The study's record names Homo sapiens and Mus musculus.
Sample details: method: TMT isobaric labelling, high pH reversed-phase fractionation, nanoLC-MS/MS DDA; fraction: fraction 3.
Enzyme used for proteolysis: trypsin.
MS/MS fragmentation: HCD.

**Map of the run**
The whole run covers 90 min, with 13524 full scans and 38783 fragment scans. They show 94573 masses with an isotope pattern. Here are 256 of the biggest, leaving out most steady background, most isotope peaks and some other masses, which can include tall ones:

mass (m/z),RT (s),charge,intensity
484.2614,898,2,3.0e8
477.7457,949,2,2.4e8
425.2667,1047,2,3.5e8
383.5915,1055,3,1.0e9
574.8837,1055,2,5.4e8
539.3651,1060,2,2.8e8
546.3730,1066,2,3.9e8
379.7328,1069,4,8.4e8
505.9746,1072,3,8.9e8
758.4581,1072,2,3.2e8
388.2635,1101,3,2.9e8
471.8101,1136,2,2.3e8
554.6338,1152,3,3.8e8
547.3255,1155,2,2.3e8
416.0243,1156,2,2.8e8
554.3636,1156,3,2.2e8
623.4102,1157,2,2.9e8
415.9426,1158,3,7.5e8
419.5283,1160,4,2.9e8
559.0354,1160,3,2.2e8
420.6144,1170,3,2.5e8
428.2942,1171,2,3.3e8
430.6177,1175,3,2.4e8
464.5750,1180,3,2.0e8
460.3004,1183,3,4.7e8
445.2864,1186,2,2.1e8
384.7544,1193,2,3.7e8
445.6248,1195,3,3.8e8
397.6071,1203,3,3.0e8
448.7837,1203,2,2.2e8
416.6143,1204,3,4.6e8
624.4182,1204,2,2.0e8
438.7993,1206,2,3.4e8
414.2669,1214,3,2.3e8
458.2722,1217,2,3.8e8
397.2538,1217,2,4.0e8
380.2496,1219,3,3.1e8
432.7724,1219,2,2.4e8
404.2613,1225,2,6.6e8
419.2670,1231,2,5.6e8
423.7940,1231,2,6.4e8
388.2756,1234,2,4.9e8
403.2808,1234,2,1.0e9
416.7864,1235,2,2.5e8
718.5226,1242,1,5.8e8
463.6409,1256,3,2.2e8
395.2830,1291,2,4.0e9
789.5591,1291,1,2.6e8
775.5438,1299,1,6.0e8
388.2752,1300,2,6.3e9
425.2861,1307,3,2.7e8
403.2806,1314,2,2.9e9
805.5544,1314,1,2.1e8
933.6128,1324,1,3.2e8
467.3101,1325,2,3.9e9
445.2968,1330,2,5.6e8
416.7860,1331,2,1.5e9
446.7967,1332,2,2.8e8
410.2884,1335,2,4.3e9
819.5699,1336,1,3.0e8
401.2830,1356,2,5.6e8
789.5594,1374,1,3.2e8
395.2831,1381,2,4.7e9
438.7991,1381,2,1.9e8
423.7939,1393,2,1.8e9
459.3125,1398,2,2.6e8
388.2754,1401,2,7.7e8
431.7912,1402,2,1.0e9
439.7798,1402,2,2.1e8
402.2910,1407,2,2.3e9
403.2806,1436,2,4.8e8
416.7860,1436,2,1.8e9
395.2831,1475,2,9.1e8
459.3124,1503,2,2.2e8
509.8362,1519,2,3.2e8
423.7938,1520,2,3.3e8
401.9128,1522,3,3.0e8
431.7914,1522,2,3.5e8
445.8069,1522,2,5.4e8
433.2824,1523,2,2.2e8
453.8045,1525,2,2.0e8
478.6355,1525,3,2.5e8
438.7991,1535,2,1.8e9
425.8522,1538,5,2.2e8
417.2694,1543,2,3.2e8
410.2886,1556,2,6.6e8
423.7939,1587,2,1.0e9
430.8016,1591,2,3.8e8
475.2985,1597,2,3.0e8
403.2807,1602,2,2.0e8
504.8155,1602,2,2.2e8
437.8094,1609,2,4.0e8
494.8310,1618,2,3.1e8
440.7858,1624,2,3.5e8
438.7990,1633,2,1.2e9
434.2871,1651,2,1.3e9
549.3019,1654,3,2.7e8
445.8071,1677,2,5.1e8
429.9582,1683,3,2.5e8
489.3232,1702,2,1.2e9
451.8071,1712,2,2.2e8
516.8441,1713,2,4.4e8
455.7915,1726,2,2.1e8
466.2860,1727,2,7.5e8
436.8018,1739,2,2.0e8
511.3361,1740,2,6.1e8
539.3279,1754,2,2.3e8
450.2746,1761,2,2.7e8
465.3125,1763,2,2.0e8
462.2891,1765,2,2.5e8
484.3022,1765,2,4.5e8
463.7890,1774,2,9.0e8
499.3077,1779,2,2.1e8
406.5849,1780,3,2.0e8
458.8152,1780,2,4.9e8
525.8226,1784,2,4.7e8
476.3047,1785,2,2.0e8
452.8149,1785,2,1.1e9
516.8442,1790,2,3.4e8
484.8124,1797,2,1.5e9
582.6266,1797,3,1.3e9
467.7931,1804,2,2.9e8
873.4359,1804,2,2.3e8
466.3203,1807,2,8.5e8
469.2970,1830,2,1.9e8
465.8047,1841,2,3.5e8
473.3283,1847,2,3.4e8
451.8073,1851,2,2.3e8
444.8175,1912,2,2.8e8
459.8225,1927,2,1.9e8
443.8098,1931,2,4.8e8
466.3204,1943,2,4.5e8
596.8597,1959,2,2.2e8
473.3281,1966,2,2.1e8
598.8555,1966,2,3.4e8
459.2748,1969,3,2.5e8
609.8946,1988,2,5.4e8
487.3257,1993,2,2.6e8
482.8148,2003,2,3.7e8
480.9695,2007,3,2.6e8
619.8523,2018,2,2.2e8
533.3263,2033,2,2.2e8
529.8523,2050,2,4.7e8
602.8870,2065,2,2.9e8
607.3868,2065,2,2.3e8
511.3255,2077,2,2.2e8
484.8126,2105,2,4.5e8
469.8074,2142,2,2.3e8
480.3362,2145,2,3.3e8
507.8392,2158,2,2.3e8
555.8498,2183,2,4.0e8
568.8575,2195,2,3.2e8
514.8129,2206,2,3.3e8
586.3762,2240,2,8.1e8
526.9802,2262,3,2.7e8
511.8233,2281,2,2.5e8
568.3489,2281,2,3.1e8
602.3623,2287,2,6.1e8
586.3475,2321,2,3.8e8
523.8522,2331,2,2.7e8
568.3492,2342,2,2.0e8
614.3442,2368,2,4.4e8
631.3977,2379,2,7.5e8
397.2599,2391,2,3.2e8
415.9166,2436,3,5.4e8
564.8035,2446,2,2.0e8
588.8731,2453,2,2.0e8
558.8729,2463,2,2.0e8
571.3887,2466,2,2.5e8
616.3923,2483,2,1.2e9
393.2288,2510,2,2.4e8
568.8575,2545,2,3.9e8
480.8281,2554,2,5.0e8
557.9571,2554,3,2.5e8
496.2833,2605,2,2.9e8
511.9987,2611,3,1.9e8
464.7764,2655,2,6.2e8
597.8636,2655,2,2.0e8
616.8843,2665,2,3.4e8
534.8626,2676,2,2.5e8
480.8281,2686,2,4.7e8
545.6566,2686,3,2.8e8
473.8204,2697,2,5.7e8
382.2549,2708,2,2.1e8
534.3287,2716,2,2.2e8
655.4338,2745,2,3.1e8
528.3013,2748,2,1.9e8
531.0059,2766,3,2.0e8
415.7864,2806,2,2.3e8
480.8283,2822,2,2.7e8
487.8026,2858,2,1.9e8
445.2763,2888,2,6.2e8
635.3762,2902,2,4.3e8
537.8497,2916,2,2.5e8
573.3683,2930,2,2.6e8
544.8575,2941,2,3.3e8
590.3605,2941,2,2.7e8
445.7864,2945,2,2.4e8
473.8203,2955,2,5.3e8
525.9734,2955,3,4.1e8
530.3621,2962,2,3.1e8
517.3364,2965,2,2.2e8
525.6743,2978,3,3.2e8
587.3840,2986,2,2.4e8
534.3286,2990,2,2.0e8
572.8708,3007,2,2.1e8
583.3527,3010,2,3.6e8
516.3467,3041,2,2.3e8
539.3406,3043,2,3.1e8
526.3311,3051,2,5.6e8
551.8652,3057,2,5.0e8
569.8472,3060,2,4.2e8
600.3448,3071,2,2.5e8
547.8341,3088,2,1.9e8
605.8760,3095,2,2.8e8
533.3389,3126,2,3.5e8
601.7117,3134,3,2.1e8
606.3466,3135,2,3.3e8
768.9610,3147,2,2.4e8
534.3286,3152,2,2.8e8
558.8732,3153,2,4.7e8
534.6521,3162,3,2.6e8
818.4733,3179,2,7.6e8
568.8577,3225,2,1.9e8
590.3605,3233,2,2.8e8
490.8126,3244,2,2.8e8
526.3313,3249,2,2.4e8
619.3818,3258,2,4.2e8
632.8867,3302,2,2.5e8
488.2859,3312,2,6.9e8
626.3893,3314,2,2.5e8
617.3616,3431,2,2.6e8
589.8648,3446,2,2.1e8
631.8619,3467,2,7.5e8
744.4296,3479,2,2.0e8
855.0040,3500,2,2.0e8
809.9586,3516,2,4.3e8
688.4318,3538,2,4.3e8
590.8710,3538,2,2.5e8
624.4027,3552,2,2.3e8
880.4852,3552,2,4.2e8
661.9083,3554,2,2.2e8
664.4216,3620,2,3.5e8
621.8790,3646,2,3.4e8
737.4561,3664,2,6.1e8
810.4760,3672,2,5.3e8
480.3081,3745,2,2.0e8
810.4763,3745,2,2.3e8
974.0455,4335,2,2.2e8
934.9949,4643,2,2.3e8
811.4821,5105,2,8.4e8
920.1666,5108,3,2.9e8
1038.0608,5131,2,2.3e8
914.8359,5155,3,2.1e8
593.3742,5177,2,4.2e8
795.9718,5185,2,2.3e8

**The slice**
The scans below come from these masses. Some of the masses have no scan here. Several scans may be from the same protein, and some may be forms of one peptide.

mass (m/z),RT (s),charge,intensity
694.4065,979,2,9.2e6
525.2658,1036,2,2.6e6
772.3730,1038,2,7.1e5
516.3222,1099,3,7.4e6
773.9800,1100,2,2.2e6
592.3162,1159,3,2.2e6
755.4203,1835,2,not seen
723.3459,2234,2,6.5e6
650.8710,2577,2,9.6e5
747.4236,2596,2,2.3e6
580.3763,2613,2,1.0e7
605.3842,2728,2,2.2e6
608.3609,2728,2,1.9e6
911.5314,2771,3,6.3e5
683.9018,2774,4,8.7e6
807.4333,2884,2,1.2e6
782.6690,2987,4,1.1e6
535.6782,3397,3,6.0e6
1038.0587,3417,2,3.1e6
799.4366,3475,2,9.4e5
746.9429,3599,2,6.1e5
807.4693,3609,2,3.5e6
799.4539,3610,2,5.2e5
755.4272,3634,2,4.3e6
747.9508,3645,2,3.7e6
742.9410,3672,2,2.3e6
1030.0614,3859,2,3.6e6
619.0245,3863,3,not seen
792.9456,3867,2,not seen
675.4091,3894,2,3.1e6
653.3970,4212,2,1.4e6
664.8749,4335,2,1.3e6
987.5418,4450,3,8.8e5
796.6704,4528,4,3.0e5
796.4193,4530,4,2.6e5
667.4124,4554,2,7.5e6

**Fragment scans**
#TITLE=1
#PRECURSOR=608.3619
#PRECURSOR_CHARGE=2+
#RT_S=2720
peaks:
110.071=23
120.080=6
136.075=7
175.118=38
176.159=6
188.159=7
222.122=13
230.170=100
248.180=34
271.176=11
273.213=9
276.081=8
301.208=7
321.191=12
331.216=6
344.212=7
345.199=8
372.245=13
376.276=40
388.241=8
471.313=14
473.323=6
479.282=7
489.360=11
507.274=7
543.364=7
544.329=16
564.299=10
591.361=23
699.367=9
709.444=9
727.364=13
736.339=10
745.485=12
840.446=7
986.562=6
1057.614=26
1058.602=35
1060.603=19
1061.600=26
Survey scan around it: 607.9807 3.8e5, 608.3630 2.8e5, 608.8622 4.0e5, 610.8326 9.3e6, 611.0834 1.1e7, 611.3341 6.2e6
Putative peptide: (tmt)-GGYGYLK(tmt) (0.98)
Source protein: Isobutyryl-CoA dehydrogenase, mitochondrial (Acad8, Q9D7B6) (or a close relative)
Peak assignments: 376.276 y1 | 489.360 y2 | 709.444 y4 | 344.212 b2 | 507.274 b3 | 564.299 b4 | 727.364 b5 | 840.446 b6 | 479.282 a3 | 699.367 a5 | 136.075 imm. Y | 230.170 intact tag

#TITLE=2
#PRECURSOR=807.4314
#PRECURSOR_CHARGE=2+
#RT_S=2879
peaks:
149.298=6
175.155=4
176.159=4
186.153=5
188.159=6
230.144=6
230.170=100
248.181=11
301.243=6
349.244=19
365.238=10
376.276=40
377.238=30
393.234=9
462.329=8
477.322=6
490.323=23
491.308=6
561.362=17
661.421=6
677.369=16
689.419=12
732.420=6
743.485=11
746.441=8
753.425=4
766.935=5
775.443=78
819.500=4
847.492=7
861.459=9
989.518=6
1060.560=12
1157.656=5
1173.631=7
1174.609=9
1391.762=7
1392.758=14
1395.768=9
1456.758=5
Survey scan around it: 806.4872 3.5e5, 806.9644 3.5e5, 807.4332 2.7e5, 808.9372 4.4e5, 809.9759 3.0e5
Putative peptide: (tmt)-FLAQGTM(ox)EDK(tmt) (0.99)
Source protein: Transcriptional regulator ATRX (Atrx, Q61687)
Peak assignments: 376.276 y1 | 491.308 y2 | 377.238 b1 | 490.323 b2 | 561.362 b3 | 689.419 b4 | 746.441 b5 | 847.492 b6 | 989.518 y7-CH4SO | 1173.631 y9-CH4SO | 349.244 a1 | 462.329 a2 | 661.421 a4 | 819.500 a6 | 230.170 intact tag

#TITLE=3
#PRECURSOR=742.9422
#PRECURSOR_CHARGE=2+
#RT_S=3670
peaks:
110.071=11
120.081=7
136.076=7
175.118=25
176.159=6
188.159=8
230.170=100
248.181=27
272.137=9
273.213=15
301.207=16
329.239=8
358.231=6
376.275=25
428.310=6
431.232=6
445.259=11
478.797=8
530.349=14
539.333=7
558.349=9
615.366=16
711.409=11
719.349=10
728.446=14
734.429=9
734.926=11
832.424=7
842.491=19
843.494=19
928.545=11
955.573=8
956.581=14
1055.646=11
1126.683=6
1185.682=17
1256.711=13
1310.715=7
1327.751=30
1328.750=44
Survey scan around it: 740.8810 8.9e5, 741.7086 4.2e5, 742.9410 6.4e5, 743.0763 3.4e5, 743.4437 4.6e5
Putative peptide: (tmt)-AGSLGINLVAANR (0.99)
Source protein: Transcriptional regulator ATRX (Atrx, Q61687)
Peak assignments: 175.118 y1 | 431.232 y4 | 301.207 b1 | 358.231 b2 | 445.259 b3 | 558.349 b4 | 615.366 b5 | 728.446 b6 | 842.491 b7 | 955.573 b8 | 272.137 y2-NH3 | 273.213 a1 | 530.349 a4 | 734.429 prec-NH3^2 | 230.170 intact tag | 734.926 prec-NH3^2+i | 843.494 b7+i

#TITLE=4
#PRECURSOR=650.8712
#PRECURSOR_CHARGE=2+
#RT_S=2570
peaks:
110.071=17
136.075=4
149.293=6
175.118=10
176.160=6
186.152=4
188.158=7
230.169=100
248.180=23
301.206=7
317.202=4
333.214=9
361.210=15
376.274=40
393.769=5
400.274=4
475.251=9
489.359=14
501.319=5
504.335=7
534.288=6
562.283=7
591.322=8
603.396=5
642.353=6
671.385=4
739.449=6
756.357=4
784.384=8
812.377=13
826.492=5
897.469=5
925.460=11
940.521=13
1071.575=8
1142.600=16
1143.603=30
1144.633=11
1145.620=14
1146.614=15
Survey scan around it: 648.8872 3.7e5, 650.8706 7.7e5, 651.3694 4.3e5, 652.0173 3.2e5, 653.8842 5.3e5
Putative peptide: (tmt)-MNSSYIK(tmt) (0.95)
Source protein: Transcriptional regulator ATRX (Atrx, Q61687)
Peak assignments: 376.274 y1 | 489.359 y2 | 739.449 y4 | 826.492 y5 | 940.521 y6 | 361.210 b1 | 475.251 b2 | 562.283 b3 | 812.377 b5 | 925.460 b6 | 333.214 a1 | 534.288 a3 | 784.384 a5 | 897.469 a6 | 642.353 prec-NH3^2 | 136.075 imm. Y | 230.169 intact tag

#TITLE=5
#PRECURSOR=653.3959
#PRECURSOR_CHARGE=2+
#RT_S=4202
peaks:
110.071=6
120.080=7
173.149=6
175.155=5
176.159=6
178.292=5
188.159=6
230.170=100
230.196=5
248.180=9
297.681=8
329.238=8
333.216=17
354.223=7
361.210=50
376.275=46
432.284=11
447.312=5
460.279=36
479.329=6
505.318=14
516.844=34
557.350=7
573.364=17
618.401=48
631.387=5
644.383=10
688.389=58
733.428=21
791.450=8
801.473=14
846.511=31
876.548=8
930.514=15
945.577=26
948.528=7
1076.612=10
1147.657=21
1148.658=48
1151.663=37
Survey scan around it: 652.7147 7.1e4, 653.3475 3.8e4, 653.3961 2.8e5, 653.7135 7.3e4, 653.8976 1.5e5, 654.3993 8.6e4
Putative peptide: (tmt)-MVLDLEK(tmt) (0.65); else (tmt)-MVIDLEK(tmt) (0.30)
Source protein: Pre-mRNA-splicing factor SYF2 (Syf2, Q9D198)
Peak assignments for the first candidate: 376.275 y1 | 505.318 y2 | 618.401 y3 | 733.428 y4 | 846.511 y5 | 945.577 y6 | 361.210 b1 | 460.279 b2 | 573.364 b3 | 688.389 b4 | 801.473 b5 | 930.514 b6 | 333.216 a1 | 432.284 a2 | 230.170 intact tag

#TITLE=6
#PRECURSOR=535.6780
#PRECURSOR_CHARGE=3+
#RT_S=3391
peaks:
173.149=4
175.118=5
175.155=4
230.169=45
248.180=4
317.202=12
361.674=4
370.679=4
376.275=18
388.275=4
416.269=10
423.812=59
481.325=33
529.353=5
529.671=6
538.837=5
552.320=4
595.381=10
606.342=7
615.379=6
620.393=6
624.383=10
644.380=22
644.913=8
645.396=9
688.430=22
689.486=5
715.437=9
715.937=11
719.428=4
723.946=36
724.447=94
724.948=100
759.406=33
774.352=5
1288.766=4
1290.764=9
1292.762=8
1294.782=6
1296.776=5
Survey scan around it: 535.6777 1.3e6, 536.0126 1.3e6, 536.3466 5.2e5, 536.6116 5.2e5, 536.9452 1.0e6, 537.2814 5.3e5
Putative peptide: (tmt)-SVLDDIK(tmt)K(tmt) (0.99)
Source protein: Transcriptional regulator ATRX (Atrx, Q61687)
Peak assignments: 376.275 y1 | 423.812 y3^2 | 481.325 y4^2 | 538.837 y5^2 | 595.381 y6^2 | 644.913 y7^2 | 317.202 b1 | 416.269 b2 | 529.353 b3 | 644.380 b4 | 759.406 b5 | 615.379 b7^2 | 388.275 a2 | 529.671 prec-H2O^3 | 230.169 intact tag

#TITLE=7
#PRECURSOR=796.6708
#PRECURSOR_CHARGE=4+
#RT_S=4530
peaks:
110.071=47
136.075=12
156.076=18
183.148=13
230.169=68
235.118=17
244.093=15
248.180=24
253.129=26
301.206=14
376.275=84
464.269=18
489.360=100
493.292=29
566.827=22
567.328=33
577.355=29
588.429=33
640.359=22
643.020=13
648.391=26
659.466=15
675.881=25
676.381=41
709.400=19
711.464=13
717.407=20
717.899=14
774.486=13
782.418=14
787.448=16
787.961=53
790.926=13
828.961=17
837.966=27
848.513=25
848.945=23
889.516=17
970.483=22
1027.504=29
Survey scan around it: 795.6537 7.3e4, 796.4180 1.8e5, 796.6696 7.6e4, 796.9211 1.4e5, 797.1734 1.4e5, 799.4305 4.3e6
Putative peptide: (tmt)-APLSLHHFFATEDQDNLQDDAVIK(tmt) picked at isotope +1 (0.95)
Source protein: Extracellular matrix organizing protein FRAS1 (Fras1, Q80T14)
Peak assignments: 376.275 y1 | 489.360 y2 | 588.429 y3 | 659.466 y4 | 774.486 y5 | 889.516 y6 | 301.206 b1 | 711.464 b5 | 848.513 b6 | 493.292 b7^2 | 566.827 b8^2 | 640.359 b9^2 | 675.881 b10^2 | 790.926 b12^2 | 717.407 b11-H2O^2 | 244.093 int. DQ | 110.071 imm. H | 230.169 intact tag | 567.328 b8^2+i | 676.381 b10^2+i

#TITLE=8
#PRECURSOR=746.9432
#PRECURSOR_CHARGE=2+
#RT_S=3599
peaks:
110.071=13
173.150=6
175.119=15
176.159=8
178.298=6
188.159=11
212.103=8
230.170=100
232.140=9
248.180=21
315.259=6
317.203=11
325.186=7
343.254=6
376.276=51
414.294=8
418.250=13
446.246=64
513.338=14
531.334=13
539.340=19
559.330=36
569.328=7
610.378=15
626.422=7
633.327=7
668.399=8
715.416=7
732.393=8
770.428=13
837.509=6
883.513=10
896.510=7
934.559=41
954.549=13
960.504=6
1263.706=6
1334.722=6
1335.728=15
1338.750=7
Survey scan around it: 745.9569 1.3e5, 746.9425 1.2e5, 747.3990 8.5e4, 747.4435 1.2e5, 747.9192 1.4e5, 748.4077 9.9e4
Putative peptide: (tmt)-SELPNLAYK(tmt) (0.99)
Source protein: Palmitoyl-protein thioesterase ABHD10, mitochondrial (Abhd10, Q6PE15)
Peak assignments: 376.276 y1 | 539.340 y2 | 610.378 y3 | 837.509 y5 | 934.559 y6 | 317.203 b1 | 446.246 b2 | 559.330 b3 | 770.428 b5 | 883.513 b6 | 954.549 b7 | 418.250 a2 | 531.334 a3 | 212.103 int. PN | 325.186 int. LPN | 230.170 intact tag

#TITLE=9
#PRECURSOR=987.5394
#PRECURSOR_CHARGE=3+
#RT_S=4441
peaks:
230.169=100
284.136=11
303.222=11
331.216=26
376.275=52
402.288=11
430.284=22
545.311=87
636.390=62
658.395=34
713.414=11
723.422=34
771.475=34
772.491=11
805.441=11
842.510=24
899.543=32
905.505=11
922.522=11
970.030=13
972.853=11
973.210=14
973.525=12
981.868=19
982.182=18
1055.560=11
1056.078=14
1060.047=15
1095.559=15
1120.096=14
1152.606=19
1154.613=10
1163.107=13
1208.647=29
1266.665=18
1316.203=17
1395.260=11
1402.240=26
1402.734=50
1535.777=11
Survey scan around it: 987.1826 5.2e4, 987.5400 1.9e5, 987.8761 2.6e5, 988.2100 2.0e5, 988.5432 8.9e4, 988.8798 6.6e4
Putative peptide: (tmt)-TVDLLAGLGAERPETANTAQSPYK(tmt) (0.99)
Source protein: Trafficking protein particle complex subunit 10 (Trappc10, Q3TLI0)
Peak assignments: 376.275 y1 | 636.390 y3 | 723.422 y4 | 922.522 y6 | 1208.647 y9 | 1535.777 y12 | 1060.047 y18^2 | 1095.559 y19^2 | 331.216 b1 | 430.284 b2 | 545.311 b3 | 658.395 b4 | 771.475 b5 | 842.510 b6 | 899.543 b7 | 713.414 b12^2 | 1055.560 b19^2 | 1163.107 b21^2 | 905.505 y6-NH3 | 1154.613 b21-NH3^2 | 303.222 a1 | 402.288 a2 | 981.868 prec-NH3^3 | 230.169 intact tag

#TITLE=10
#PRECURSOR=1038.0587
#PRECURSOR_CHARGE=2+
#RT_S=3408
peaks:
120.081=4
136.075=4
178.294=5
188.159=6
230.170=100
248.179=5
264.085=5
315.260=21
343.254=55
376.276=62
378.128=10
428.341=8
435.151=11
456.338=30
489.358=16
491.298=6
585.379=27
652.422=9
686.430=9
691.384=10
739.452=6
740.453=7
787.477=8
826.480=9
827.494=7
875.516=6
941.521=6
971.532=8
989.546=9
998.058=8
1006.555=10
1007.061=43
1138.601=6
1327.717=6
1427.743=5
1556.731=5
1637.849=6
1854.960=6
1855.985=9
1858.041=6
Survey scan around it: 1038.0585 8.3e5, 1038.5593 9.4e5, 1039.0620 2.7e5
Against scan 4, the neutral mass is about 774.37 Da heavier. Recurring here: scan 4's y1, y2, y4 and y5.
Putative peptide: (tmt)-LIETTSNM(ox)NSSYIK(tmt) (0.99)
Source protein: Transcriptional regulator ATRX (Atrx, Q61687)
Peak assignments: 376.276 y1 | 489.358 y2 | 652.422 y3 | 739.452 y4 | 826.480 y5 | 343.254 b1 | 456.338 b2 | 585.379 b3 | 686.430 b4 | 787.477 b5 | 971.532 b7-NH3 | 315.260 a1 | 428.341 a2 | 136.075 imm. Y | 230.170 intact tag

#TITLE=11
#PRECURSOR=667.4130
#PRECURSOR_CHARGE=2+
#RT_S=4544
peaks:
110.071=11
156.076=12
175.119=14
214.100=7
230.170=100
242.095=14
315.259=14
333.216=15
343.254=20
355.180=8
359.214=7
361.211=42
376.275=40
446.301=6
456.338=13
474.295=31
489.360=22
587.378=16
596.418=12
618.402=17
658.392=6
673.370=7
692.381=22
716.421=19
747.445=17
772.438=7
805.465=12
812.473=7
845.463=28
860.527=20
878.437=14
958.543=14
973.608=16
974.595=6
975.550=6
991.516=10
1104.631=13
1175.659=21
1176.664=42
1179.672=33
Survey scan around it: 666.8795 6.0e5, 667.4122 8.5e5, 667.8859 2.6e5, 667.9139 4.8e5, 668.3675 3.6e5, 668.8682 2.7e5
Putative peptide: (tmt)-MLLEEIK(tmt) (0.99)
Source protein: Transcriptional regulator ATRX (Atrx, Q61687)
Peak assignments: 376.275 y1 | 489.360 y2 | 618.402 y3 | 747.445 y4 | 860.527 y5 | 973.608 y6 | 361.211 b1 | 474.295 b2 | 587.378 b3 | 716.421 b4 | 845.463 b5 | 958.543 b6 | 333.216 a1 | 446.301 a2 | 230.170 intact tag

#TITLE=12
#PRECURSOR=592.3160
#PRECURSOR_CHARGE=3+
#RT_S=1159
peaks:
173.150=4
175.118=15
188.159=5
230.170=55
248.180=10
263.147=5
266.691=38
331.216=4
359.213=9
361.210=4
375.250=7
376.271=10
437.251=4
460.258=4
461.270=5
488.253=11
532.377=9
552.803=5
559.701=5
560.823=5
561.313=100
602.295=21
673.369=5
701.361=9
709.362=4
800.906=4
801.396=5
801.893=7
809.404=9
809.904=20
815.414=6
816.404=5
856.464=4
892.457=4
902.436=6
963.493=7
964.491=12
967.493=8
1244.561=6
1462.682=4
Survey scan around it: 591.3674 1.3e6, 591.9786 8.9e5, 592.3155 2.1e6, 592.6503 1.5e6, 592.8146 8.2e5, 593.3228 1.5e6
Putative peptide: (tmt)-EENVNSPEDK(tmt)R (0.99)
Source protein: Transcriptional regulator ATRX (Atrx, Q61687)
Peak assignments: 175.118 y1 | 532.377 y2 | 266.691 y2^2 | 437.251 y5^2 | 359.213 b1 | 488.253 b2 | 602.295 b3 | 701.361 b4 | 815.414 b5 | 902.436 b6 | 800.906 b10^2 | 856.464 y5-NH3 | 331.216 a1 | 460.258 a2 | 673.369 a4 | 230.170 intact tag

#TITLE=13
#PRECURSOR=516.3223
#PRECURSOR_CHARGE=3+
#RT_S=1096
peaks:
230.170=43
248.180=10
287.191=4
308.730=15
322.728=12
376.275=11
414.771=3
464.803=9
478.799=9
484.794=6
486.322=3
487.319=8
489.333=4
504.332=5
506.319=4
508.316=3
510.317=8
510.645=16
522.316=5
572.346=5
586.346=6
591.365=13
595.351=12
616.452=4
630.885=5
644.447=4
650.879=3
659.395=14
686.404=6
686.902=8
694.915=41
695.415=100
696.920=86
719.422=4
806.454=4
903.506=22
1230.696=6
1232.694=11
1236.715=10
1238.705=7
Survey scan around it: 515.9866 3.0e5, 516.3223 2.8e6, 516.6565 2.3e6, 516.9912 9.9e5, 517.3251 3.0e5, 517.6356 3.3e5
Putative peptide: (tmt)-GK(tmt)PSQSQK(tmt) (0.99)
Source protein: Processing of 1, ribonuclease P/MRP family, (S. cerevisiae) (Pop1, Q8K205)
Peak assignments: 376.275 y1 | 504.332 y2 | 591.365 y3 | 719.422 y4 | 806.454 y5 | 903.506 y6 | 630.885 y7^2 | 287.191 b1 | 644.447 b2 | 322.728 b2^2 | 414.771 b4^2 | 478.799 b5^2 | 522.316 b6^2 | 586.346 b7^2 | 486.322 y2-H2O | 616.452 a2 | 510.317 prec-H2O^3 | 510.645 prec-NH3^3 | 230.170 intact tag

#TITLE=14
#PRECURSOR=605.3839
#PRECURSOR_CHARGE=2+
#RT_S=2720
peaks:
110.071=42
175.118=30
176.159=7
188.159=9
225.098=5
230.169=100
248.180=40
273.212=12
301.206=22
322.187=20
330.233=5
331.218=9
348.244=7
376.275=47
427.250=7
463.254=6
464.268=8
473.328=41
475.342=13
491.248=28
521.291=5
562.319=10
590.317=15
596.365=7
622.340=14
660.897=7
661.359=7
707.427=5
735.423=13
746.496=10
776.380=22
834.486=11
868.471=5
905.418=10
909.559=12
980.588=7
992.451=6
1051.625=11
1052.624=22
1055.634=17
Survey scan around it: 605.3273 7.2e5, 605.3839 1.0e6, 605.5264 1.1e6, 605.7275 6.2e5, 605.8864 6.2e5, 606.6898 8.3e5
Putative peptide: (tmt)-AYGTIVK(tmt) (0.99)
Source protein: CBY1-interacting BAR domain-containing protein 1 (Cibar1, Q8BP22)
Peak assignments: 376.275 y1 | 475.342 y2 | 746.496 y5 | 909.559 y6 | 301.206 b1 | 464.268 b2 | 521.291 b3 | 622.340 b4 | 735.423 b5 | 834.486 b6 | 273.212 a1 | 707.427 a5 | 230.169 intact tag

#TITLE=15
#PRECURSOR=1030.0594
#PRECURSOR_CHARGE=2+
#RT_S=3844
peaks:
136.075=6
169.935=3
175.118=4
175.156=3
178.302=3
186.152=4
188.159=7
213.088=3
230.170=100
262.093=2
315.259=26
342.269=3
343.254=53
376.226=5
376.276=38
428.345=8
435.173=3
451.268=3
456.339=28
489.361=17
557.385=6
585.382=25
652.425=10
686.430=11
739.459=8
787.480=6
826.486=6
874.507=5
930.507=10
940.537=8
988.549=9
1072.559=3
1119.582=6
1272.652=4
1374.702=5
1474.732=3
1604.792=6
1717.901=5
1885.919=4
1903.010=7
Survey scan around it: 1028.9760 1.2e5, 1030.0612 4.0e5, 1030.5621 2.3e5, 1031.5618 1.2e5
Compared with scan 10, this peptide measures about 16.00 Da lighter. Shared peaks include scan 10's b3, b4, b5, y1, y2, y3, y4 and y5.
Putative peptide: (tmt)-LIETTSNMNSSYIK(tmt) (0.99)
Source protein: Transcriptional regulator ATRX (Atrx, Q61687)
Peak assignments: 376.276 y1 | 489.361 y2 | 652.425 y3 | 739.459 y4 | 826.486 y5 | 940.537 y6 | 1272.652 y9 | 1474.732 y11 | 343.254 b1 | 456.339 b2 | 585.382 b3 | 686.430 b4 | 787.480 b5 | 874.507 b6 | 988.549 b7 | 1119.582 b8 | 315.259 a1 | 428.345 a2 | 557.385 a3 | 136.075 imm. Y | 230.170 intact tag

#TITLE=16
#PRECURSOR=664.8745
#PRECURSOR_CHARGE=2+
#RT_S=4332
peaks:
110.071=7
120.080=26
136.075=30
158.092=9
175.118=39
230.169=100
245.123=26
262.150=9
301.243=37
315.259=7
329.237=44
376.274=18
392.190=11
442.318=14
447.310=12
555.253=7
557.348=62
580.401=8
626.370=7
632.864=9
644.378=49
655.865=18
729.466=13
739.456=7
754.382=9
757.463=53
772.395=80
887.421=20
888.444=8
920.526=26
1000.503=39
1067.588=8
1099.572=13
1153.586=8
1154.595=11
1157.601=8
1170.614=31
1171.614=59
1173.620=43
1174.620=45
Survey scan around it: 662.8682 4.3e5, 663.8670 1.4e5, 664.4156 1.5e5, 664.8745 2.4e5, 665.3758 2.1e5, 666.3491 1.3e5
Putative peptide: (tmt)-VLDSIYFSR (0.99)
Source protein: Extracellular matrix organizing protein FRAS1 (Fras1, Q80T14)
Peak assignments: 175.118 y1 | 262.150 y2 | 772.395 y6 | 887.421 y7 | 1000.503 y8 | 329.237 b1 | 442.318 b2 | 557.348 b3 | 644.378 b4 | 757.463 b5 | 920.526 b6 | 1067.588 b7 | 158.092 y1-NH3 | 245.123 y2-NH3 | 392.190 y3-NH3 | 555.253 y4-NH3 | 754.382 y6-H2O | 626.370 b4-H2O | 739.456 b5-H2O | 301.243 a1 | 729.466 a5 | 655.865 prec-H2O^2 | 120.080 imm. F | 136.075 imm. Y | 230.169 intact tag

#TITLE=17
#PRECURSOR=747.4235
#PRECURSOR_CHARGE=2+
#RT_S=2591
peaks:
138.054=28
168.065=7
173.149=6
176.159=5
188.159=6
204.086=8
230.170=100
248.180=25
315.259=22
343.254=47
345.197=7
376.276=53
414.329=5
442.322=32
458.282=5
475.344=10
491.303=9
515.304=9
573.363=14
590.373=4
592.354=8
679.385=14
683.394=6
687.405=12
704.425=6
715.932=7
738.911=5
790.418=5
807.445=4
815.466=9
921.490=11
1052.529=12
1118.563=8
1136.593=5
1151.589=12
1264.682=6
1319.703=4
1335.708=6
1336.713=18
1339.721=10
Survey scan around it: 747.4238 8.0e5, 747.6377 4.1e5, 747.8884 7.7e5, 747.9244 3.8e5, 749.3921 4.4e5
Putative peptide: (tmt)-LVMNQSTDK(tmt) (0.99)
Source protein: Transcriptional regulator ATRX (Atrx, Q61687)
Peak assignments: 376.276 y1 | 491.303 y2 | 592.354 y3 | 679.385 y4 | 807.445 y5 | 921.490 y6 | 1052.529 y7 | 1151.589 y8 | 343.254 b1 | 442.322 b2 | 573.363 b3 | 687.405 b4 | 815.466 b5 | 1118.563 b8 | 790.418 y5-NH3 | 315.259 a1 | 414.329 a2 | 738.911 prec-NH3^2 | 230.170 intact tag

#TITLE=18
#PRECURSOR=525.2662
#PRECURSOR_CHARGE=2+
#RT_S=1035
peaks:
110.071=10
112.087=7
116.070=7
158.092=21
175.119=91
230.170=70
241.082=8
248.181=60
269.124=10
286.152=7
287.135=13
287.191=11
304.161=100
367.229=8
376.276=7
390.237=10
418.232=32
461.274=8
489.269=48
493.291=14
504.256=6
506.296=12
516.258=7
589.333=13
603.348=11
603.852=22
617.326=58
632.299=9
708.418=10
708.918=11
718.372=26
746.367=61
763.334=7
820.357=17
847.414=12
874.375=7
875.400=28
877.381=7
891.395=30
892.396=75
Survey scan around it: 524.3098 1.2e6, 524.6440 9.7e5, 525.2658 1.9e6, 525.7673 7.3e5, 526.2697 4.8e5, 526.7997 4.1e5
Putative peptide: (tmt)-GMAQEER (0.99)
Source protein: ATP-dependent RNA helicase DDX39A (Ddx39a, Q8VDW0)
Peak assignments: 175.119 y1 | 304.161 y2 | 632.299 y5 | 763.334 y6 | 287.191 b1 | 418.232 b2 | 489.269 b3 | 617.326 b4 | 746.367 b5 | 158.092 y1-NH3 | 286.152 y2-H2O | 287.135 y2-NH3 | 390.237 a2 | 461.274 a3 | 589.333 a4 | 718.372 a5 | 516.258 prec-H2O^2 | 112.087 imm. R-NH3 | 230.170 intact tag

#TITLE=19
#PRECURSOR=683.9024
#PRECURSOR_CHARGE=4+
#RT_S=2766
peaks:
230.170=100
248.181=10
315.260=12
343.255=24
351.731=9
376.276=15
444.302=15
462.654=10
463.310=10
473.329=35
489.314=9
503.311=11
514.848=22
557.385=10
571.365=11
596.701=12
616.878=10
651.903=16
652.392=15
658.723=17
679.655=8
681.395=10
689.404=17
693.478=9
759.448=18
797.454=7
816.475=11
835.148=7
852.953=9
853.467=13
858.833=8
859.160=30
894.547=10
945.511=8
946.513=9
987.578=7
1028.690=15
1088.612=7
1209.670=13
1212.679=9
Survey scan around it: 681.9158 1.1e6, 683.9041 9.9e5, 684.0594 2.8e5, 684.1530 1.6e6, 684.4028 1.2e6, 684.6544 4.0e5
Putative peptide: (tmt)-LTLSDGESGEEK(tmt)PTK(tmt)PK(tmt) (0.99)
Source protein: Transcriptional regulator ATRX (Atrx, Q61687)
Peak assignments: 376.276 y1 | 473.329 y2 | 1028.690 y5 | 514.848 y5^2 | 693.478 y6^2 | 462.654 y6^3 | 894.547 y10^2 | 596.701 y10^3 | 987.578 y12^2 | 658.723 y12^3 | 1088.612 y14^2 | 797.454 y16^3 | 343.255 b1 | 444.302 b2 | 557.385 b3 | 759.448 b5 | 816.475 b6 | 945.511 b7 | 852.953 b12^2 | 315.260 a1 | 230.170 intact tag | 946.513 b7+i

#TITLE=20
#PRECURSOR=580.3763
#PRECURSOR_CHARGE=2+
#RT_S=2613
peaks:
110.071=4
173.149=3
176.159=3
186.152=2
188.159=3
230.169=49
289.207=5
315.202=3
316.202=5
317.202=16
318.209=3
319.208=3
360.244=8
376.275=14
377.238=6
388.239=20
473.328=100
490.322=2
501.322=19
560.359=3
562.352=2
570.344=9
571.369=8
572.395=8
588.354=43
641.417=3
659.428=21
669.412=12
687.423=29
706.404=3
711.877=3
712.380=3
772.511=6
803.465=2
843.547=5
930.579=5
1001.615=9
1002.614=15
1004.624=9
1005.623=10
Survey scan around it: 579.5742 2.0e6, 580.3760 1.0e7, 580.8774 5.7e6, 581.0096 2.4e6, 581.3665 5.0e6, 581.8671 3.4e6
Putative peptide: (tmt)-SALSVPK(tmt) (0.99)
Source protein: Transcriptional regulator ATRX (Atrx, Q61687)
Peak assignments: 376.275 y1 | 473.328 y2 | 572.395 y3 | 659.428 y4 | 772.511 y5 | 843.547 y6 | 317.202 b1 | 388.239 b2 | 501.322 b3 | 588.354 b4 | 687.423 b5 | 641.417 y4-H2O | 570.344 b4-H2O | 669.412 b5-H2O | 289.207 a1 | 360.244 a2 | 560.359 a4 | 571.369 prec-H2O^2 | 230.169 intact tag

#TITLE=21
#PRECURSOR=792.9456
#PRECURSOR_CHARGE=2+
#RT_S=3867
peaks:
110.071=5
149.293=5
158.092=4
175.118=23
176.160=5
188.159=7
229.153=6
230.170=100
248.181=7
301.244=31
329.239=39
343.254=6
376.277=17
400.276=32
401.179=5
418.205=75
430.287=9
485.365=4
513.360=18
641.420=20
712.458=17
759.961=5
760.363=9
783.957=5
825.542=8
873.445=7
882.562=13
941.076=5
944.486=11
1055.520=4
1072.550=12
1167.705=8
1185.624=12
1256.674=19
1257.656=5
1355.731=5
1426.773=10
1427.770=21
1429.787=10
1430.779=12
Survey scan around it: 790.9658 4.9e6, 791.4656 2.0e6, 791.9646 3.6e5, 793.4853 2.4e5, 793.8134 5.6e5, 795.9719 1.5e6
Putative peptide: (tmt)-VALQALGVADGGER (0.99)
Source protein: Phosphatidylinositol 3-kinase regulatory subunit beta (Pik3r2, O08908)
Peak assignments: 175.118 y1 | 418.205 y4 | 760.363 y8 | 873.445 y9 | 944.486 y10 | 1072.550 y11 | 1185.624 y12 | 1256.674 y13 | 329.239 b1 | 400.276 b2 | 513.360 b3 | 641.420 b4 | 712.458 b5 | 825.542 b6 | 882.562 b7 | 1167.705 b10 | 158.092 y1-NH3 | 401.179 y4-NH3 | 1055.520 y11-NH3 | 301.244 a1 | 485.365 a3 | 230.170 intact tag

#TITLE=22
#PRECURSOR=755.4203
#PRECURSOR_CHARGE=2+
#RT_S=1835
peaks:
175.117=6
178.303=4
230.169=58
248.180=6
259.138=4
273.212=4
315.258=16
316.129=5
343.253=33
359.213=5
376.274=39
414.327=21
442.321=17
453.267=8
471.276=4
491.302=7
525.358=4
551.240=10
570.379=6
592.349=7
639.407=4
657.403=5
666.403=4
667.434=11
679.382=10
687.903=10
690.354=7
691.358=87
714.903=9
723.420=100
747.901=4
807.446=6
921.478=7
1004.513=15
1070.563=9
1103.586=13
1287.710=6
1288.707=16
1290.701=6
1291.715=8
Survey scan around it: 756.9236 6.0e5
Against scan 17, the neutral mass is about 15.99 Da heavier. Shared peaks include scan 17's b1, b2, y1, y2, y3, y4, y5 and y6.
Putative peptide: (tmt)-LVM(ox)NQSTDK(tmt) (0.99)
Source protein: Transcriptional regulator ATRX (Atrx, Q61687)
Peak assignments: 376.274 y1 | 491.302 y2 | 592.349 y3 | 679.382 y4 | 807.446 y5 | 921.478 y6 | 343.253 b1 | 442.321 b2 | 1004.513 y7-CH4SO | 1103.586 y8-CH4SO | 525.358 b3-CH4SO | 1070.563 b8-CH4SO | 315.258 a1 | 414.327 a2 | 723.420 prec-CH4SO^2 | 230.169 intact tag

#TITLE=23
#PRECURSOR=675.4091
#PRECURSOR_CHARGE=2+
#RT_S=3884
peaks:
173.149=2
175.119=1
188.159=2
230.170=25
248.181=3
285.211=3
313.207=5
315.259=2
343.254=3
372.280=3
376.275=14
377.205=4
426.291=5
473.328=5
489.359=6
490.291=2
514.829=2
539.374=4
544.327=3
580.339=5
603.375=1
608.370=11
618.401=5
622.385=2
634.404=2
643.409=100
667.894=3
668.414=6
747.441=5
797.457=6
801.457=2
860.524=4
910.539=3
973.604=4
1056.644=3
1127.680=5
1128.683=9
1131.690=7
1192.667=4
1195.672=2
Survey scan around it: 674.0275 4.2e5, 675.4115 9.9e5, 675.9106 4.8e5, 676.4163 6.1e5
Against scan 11, this peptide measures about 15.99 Da heavier. Shared peaks include that scan's y1, y2, y3, y4, y5 and y6. Moved by the same mass: scan 11's b1 to 377.205, b2 to 490.291, b3 to 603.375.
Putative peptide: (tmt)-M(ox)LLEEIK(tmt) (0.99)
Source protein: Transcriptional regulator ATRX (Atrx, Q61687)
Peak assignments: 376.275 y1 | 489.359 y2 | 618.401 y3 | 747.441 y4 | 860.524 y5 | 973.604 y6 | 377.205 b1 | 490.291 b2 | 603.375 b3 | 426.291 b2-CH4SO | 539.374 b3-CH4SO | 668.414 b4-CH4SO | 797.457 b5-CH4SO | 910.539 b6-CH4SO | 643.409 prec-CH4SO^2 | 230.170 intact tag

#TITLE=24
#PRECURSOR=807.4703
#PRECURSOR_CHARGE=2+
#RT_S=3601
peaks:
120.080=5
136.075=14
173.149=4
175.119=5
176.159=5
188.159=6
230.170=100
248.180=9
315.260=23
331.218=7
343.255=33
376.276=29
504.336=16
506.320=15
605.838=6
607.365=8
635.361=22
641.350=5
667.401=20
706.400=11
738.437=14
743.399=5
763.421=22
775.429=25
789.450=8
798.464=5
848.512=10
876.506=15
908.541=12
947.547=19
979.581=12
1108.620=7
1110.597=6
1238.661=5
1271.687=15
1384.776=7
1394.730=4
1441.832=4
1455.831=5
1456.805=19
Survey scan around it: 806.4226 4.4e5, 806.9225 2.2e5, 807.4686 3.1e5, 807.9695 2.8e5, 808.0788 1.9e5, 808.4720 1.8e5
Putative peptide: (tmt)-LYEAGLAYQK(tmt) (0.99)
Source protein: Probable leucine--tRNA ligase, mitochondrial (Lars2, Q8VDC0)
Peak assignments: 376.276 y1 | 504.336 y2 | 667.401 y3 | 738.437 y4 | 908.541 y6 | 979.581 y7 | 1108.620 y8 | 1271.687 y9 | 343.255 b1 | 506.320 b2 | 635.361 b3 | 706.400 b4 | 763.421 b5 | 876.506 b6 | 947.547 b7 | 1110.597 b8 | 1238.661 b9 | 315.260 a1 | 607.365 a3 | 848.512 a6 | 798.464 prec-H2O^2 | 136.075 imm. Y | 230.170 intact tag

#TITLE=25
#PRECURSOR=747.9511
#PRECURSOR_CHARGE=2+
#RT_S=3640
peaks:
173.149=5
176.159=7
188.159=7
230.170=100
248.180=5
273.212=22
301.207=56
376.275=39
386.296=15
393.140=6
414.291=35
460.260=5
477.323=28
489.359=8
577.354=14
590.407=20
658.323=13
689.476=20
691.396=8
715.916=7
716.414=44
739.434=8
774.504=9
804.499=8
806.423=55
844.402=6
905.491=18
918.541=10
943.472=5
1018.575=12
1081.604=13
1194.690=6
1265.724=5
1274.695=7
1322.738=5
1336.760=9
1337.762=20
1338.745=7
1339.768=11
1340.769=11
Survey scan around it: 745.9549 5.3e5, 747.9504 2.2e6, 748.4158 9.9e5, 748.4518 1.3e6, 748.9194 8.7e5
Putative peptide: (tmt)-AIYNDVLTK(tmt) (0.99)
Source protein: Transcriptional regulator ATRX (Atrx, Q61687)
Peak assignments: 376.275 y1 | 477.323 y2 | 590.407 y3 | 689.476 y4 | 804.499 y5 | 918.541 y6 | 1081.604 y7 | 1194.690 y8 | 301.207 b1 | 414.291 b2 | 577.354 b3 | 691.396 b4 | 806.423 b5 | 905.491 b6 | 1018.575 b7 | 273.212 a1 | 386.296 a2 | 739.434 prec-NH3^2 | 393.140 int. YND | 230.170 intact tag

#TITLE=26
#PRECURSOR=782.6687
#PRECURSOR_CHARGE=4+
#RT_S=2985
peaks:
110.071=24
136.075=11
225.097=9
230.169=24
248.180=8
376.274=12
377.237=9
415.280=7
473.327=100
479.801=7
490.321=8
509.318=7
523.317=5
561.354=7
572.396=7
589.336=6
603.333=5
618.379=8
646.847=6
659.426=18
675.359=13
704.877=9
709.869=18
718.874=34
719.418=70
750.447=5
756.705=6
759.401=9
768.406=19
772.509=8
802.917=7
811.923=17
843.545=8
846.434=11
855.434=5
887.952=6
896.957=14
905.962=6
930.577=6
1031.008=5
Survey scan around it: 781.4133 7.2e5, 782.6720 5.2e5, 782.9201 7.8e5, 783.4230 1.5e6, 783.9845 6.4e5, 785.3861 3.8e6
Compared with scan 20, the neutral mass is about 1967.91 Da heavier. Recurring here: that scan's y1, y2, y3, y4, y5 and y6.
Putative peptide: (tmt)-K(tmt)LEESC(cam)SGSVSSTYSHSALSVPK(tmt) (0.99)
Source protein: Transcriptional regulator ATRX (Atrx, Q61687)
Peak assignments: 376.274 y1 | 473.327 y2 | 572.396 y3 | 659.426 y4 | 772.509 y5 | 843.545 y6 | 930.577 y7 | 415.280 b3^2 | 479.801 b4^2 | 523.317 b5^2 | 603.333 b6^2 | 646.847 b7^2 | 675.359 b8^2 | 718.874 b9^2 | 768.406 b10^2 | 811.923 b11^2 | 855.434 b12^2 | 905.962 b13^2 | 1031.008 b15^2 | 709.869 b9-H2O^2 | 759.401 b10-H2O^2 | 802.917 b11-H2O^2 | 846.434 b12-H2O^2 | 896.957 b13-H2O^2 | 225.097 int. SH | 110.071 imm. H | 136.075 imm. Y | 230.169 intact tag

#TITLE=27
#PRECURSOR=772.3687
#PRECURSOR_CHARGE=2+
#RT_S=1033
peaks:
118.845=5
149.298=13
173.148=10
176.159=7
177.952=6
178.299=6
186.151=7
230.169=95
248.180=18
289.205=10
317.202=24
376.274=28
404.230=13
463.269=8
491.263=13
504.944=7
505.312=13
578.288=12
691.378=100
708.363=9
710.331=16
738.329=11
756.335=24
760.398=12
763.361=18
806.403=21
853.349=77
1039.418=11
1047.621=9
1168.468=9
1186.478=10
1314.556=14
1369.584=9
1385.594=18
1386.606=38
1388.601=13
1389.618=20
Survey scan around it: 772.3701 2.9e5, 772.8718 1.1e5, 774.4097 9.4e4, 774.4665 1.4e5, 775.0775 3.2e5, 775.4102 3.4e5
Putative peptide: (tmt)-SSSSC(cam)N(deam)GEEK(tmt) (0.99)
Source protein: Transcriptional regulator ATRX (Atrx, Q61687)
Peak assignments: 376.274 y1 | 505.312 y2 | 691.378 y4 | 806.403 y5 | 317.202 b1 | 404.230 b2 | 491.263 b3 | 578.288 b4 | 738.329 b5 | 853.349 b6 | 1039.418 b8 | 1168.468 b9 | 289.205 a1 | 463.269 a3 | 710.331 a5 | 763.361 prec-H2O^2 | 230.169 intact tag

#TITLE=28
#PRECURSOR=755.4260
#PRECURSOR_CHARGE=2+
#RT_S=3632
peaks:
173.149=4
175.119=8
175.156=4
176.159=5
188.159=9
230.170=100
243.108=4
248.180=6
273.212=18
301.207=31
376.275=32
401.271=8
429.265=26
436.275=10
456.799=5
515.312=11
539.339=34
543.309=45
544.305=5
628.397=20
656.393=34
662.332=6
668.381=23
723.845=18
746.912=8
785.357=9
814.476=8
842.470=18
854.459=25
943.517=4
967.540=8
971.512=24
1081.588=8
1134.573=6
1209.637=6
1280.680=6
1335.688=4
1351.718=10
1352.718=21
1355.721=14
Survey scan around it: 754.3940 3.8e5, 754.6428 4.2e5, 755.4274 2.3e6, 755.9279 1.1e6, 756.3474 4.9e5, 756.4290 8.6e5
Putative peptide: (tmt)-AQNLWEYK(tmt) (0.99)
Source protein: Probable leucine--tRNA ligase, mitochondrial (Lars2, Q8VDC0)
Peak assignments: 376.275 y1 | 539.339 y2 | 668.381 y3 | 854.459 y4 | 967.540 y5 | 1081.588 y6 | 1209.637 y7 | 301.207 b1 | 429.265 b2 | 543.309 b3 | 656.393 b4 | 842.470 b5 | 971.512 b6 | 1134.573 b7 | 273.212 a1 | 401.271 a2 | 515.312 a3 | 628.397 a4 | 814.476 a5 | 943.517 a6 | 746.912 prec-NH3^2 | 243.108 int. QN | 230.170 intact tag

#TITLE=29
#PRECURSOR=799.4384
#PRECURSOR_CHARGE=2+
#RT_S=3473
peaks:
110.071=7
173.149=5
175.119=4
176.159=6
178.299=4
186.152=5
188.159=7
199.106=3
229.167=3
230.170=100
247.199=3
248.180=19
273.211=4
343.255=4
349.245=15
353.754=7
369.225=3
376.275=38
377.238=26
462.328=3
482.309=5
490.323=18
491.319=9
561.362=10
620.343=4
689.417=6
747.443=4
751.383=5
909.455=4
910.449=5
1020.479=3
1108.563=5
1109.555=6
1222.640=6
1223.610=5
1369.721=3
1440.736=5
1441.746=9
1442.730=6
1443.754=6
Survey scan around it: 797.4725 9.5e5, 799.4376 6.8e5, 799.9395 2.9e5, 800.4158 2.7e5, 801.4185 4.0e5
Compared with scan 2, this peptide measures about 15.99 Da lighter. The peaks in common include scan 2's b1, b2, b3, b4 and y1.
Putative peptide: (tmt)-FLAQGTMEDK(tmt) (0.99)
Source protein: Transcriptional regulator ATRX (Atrx, Q61687)
Peak assignments: 376.275 y1 | 620.343 y3 | 751.383 y4 | 909.455 y6 | 1108.563 y8 | 377.238 b1 | 490.323 b2 | 561.362 b3 | 689.417 b4 | 1020.479 y7-NH3 | 349.245 a1 | 462.328 a2 | 230.170 intact tag

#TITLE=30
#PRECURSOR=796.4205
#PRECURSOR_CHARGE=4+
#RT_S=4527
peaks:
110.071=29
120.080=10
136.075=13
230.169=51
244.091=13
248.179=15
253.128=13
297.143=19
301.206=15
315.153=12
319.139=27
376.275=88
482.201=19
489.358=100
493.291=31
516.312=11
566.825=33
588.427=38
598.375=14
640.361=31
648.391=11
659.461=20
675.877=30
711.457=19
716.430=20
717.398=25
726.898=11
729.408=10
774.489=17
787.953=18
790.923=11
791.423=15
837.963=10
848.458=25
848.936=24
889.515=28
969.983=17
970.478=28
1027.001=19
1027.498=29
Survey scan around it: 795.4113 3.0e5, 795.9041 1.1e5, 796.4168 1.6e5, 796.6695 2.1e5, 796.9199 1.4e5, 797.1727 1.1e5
Putative peptide: (tmt)-APLSLHHFFATEDQDNLQDDAVIK(tmt) (0.99)
Source protein: Extracellular matrix organizing protein FRAS1 (Fras1, Q80T14)
Peak assignments: 376.275 y1 | 489.358 y2 | 588.427 y3 | 659.461 y4 | 774.489 y5 | 889.515 y6 | 301.206 b1 | 598.375 b4 | 711.457 b5 | 493.291 b7^2 | 566.825 b8^2 | 640.361 b9^2 | 675.877 b10^2 | 790.923 b12^2 | 969.983 b15^2 | 1027.001 b16^2 | 717.398 b11-H2O^2 | 244.091 int. DQ | 110.071 imm. H | 120.080 imm. F | 230.169 intact tag | 791.423 b12^2+i | 970.478 b15^2+i | 1027.498 b16^2+i

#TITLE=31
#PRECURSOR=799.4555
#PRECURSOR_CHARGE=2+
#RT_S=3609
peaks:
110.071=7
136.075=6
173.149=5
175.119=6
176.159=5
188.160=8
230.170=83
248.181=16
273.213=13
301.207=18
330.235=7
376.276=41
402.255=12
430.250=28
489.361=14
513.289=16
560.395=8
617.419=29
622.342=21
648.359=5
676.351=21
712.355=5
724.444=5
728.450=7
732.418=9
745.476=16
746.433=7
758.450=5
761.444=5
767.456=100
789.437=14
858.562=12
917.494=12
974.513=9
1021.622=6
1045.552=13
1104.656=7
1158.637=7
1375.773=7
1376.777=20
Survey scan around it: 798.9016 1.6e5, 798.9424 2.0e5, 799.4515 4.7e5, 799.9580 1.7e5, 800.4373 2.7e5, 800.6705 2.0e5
Putative peptide: (tmt)-AEM(ox)YLQGALK(tmt) (0.99)
Source protein: Trafficking protein particle complex subunit 10 (Trappc10, Q3TLI0)
Peak assignments: 376.276 y1 | 489.361 y2 | 560.395 y3 | 617.419 y4 | 745.476 y5 | 858.562 y6 | 1021.622 y7 | 301.207 b1 | 430.250 b2 | 728.450 y5-NH3 | 1104.656 y8-CH4SO | 513.289 b3-CH4SO | 676.351 b4-CH4SO | 789.437 b5-CH4SO | 917.494 b6-CH4SO | 974.513 b7-CH4SO | 1045.552 b8-CH4SO | 1158.637 b9-CH4SO | 273.213 a1 | 402.255 a2 | 767.456 prec-CH4SO^2 | 136.075 imm. Y | 230.170 intact tag

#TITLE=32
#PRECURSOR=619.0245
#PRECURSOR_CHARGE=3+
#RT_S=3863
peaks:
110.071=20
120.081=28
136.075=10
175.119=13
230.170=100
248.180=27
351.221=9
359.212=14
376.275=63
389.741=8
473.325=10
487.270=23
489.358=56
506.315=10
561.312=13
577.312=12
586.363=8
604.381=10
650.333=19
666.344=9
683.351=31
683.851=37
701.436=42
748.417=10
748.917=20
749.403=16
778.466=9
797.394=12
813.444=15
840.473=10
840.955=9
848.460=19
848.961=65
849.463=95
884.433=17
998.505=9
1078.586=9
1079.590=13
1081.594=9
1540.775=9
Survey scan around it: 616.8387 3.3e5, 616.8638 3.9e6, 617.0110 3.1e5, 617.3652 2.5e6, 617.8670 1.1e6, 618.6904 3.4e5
Putative peptide: (tmt)-EQYFSLRPDLK(tmt) picked at isotope +1 (0.99)
Source protein: Polypeptide N-acetylgalactosaminyltransferase 11 (Galnt11, Q921L8)
Peak assignments: 376.275 y1 | 489.358 y2 | 604.381 y3 | 701.436 y4 | 351.221 y4^2 | 359.212 b1 | 487.270 b2 | 650.333 b3 | 797.394 b4 | 884.433 b5 | 577.312 b7^2 | 683.351 b9^2 | 120.081 imm. F | 136.075 imm. Y | 230.170 intact tag | 683.851 b9^2+i

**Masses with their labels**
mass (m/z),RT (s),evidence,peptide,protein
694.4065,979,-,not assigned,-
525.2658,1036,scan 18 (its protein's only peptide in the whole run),(tmt)-GMAQEER,Ddx39a (rests on one peptide)
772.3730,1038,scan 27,(tmt)-SSSSC(cam)N(deam)GEEK(tmt),Atrx
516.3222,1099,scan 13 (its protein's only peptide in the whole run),(tmt)-GK(tmt)PSQSQK(tmt),Pop1 (rests on one peptide)
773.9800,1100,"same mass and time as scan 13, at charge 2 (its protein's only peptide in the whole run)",(tmt)-GK(tmt)PSQSQK(tmt),Pop1 (rests on one peptide)
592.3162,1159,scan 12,(tmt)-EENVNSPEDK(tmt)R,Atrx
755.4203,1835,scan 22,(tmt)-LVM(ox)NQSTDK(tmt),Atrx
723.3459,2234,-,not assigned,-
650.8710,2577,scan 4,(tmt)-MNSSYIK(tmt),Atrx
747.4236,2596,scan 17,(tmt)-LVMNQSTDK(tmt),Atrx
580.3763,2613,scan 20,(tmt)-SALSVPK(tmt),Atrx
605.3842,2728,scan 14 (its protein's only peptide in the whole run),(tmt)-AYGTIVK(tmt),Cibar1 (rests on one peptide)
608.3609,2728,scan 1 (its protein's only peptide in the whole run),(tmt)-GGYGYLK(tmt),Acad8 (or a close relative) (rests on one peptide)
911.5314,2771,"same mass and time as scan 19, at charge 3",(tmt)-LTLSDGESGEEK(tmt)PTK(tmt)PK(tmt),Atrx
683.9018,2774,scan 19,(tmt)-LTLSDGESGEEK(tmt)PTK(tmt)PK(tmt),Atrx
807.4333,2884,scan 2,(tmt)-FLAQGTM(ox)EDK(tmt),Atrx
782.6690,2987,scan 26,(tmt)-K(tmt)LEESC(cam)SGSVSSTYSHSALSVPK(tmt),Atrx
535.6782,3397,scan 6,(tmt)-SVLDDIK(tmt)K(tmt),Atrx
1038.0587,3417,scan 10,(tmt)-LIETTSNM(ox)NSSYIK(tmt),Atrx
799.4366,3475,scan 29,(tmt)-FLAQGTMEDK(tmt),Atrx
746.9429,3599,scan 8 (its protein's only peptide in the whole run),(tmt)-SELPNLAYK(tmt),Abhd10 (rests on one peptide)
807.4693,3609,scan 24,(tmt)-LYEAGLAYQK(tmt),Lars2
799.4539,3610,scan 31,(tmt)-AEM(ox)YLQGALK(tmt),Trappc10
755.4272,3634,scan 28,(tmt)-AQNLWEYK(tmt),Lars2
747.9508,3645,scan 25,(tmt)-AIYNDVLTK(tmt),Atrx
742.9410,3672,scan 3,(tmt)-AGSLGINLVAANR,Atrx
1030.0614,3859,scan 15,(tmt)-LIETTSNMNSSYIK(tmt),Atrx
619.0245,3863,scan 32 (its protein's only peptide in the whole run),(tmt)-EQYFSLRPDLK(tmt) picked at isotope +1,Galnt11 (rests on one peptide)
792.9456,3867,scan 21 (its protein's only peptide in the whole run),(tmt)-VALQALGVADGGER,Pik3r2 (rests on one peptide)
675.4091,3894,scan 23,(tmt)-M(ox)LLEEIK(tmt),Atrx
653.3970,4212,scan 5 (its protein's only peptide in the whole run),(tmt)-MVLDLEK(tmt) (I or L uncertain),Syf2 (rests on one peptide)
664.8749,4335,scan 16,(tmt)-VLDSIYFSR,Fras1
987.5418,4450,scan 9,(tmt)-TVDLLAGLGAERPETANTAQSPYK(tmt),Trappc10
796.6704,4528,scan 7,(tmt)-APLSLHHFFATEDQDNLQDDAVIK(tmt) picked at isotope +1,Fras1
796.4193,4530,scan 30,(tmt)-APLSLHHFFATEDQDNLQDDAVIK(tmt),Fras1
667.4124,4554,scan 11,(tmt)-MLLEEIK(tmt),Atrx

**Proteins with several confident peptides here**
- Scans 2, 3, 4, 6, 10, 11, 12, 15, 17, 19, 20, 22, 23, 25, 26, 27 and 29: 13 peptides of Transcriptional regulator ATRX (Atrx, Q61687). These scans cover residues 38-46, 319-351, 360-373, 398-405, 907-917, 1254-1260, 1332-1348, 2102-2114, 2148-2157 and 2372-2380 of its 2476 residues.
- Scans 7, 16 and 30: 2 peptides of Extracellular matrix organizing protein FRAS1 (Fras1, Q80T14). These scans cover residues 1852-1875 and 3259-3267 of its 4010 residues.
- Scans 9 and 31: 2 peptides of Trafficking protein particle complex subunit 10 (Trappc10, Q3TLI0). These scans cover residues 419-442 and 498-507 of its 1258 residues.
- Scans 24 and 28: 2 peptides of Probable leucine--tRNA ligase, mitochondrial (Lars2, Q8VDC0). These scans cover residues 191-200 and 724-731 of its 902 residues.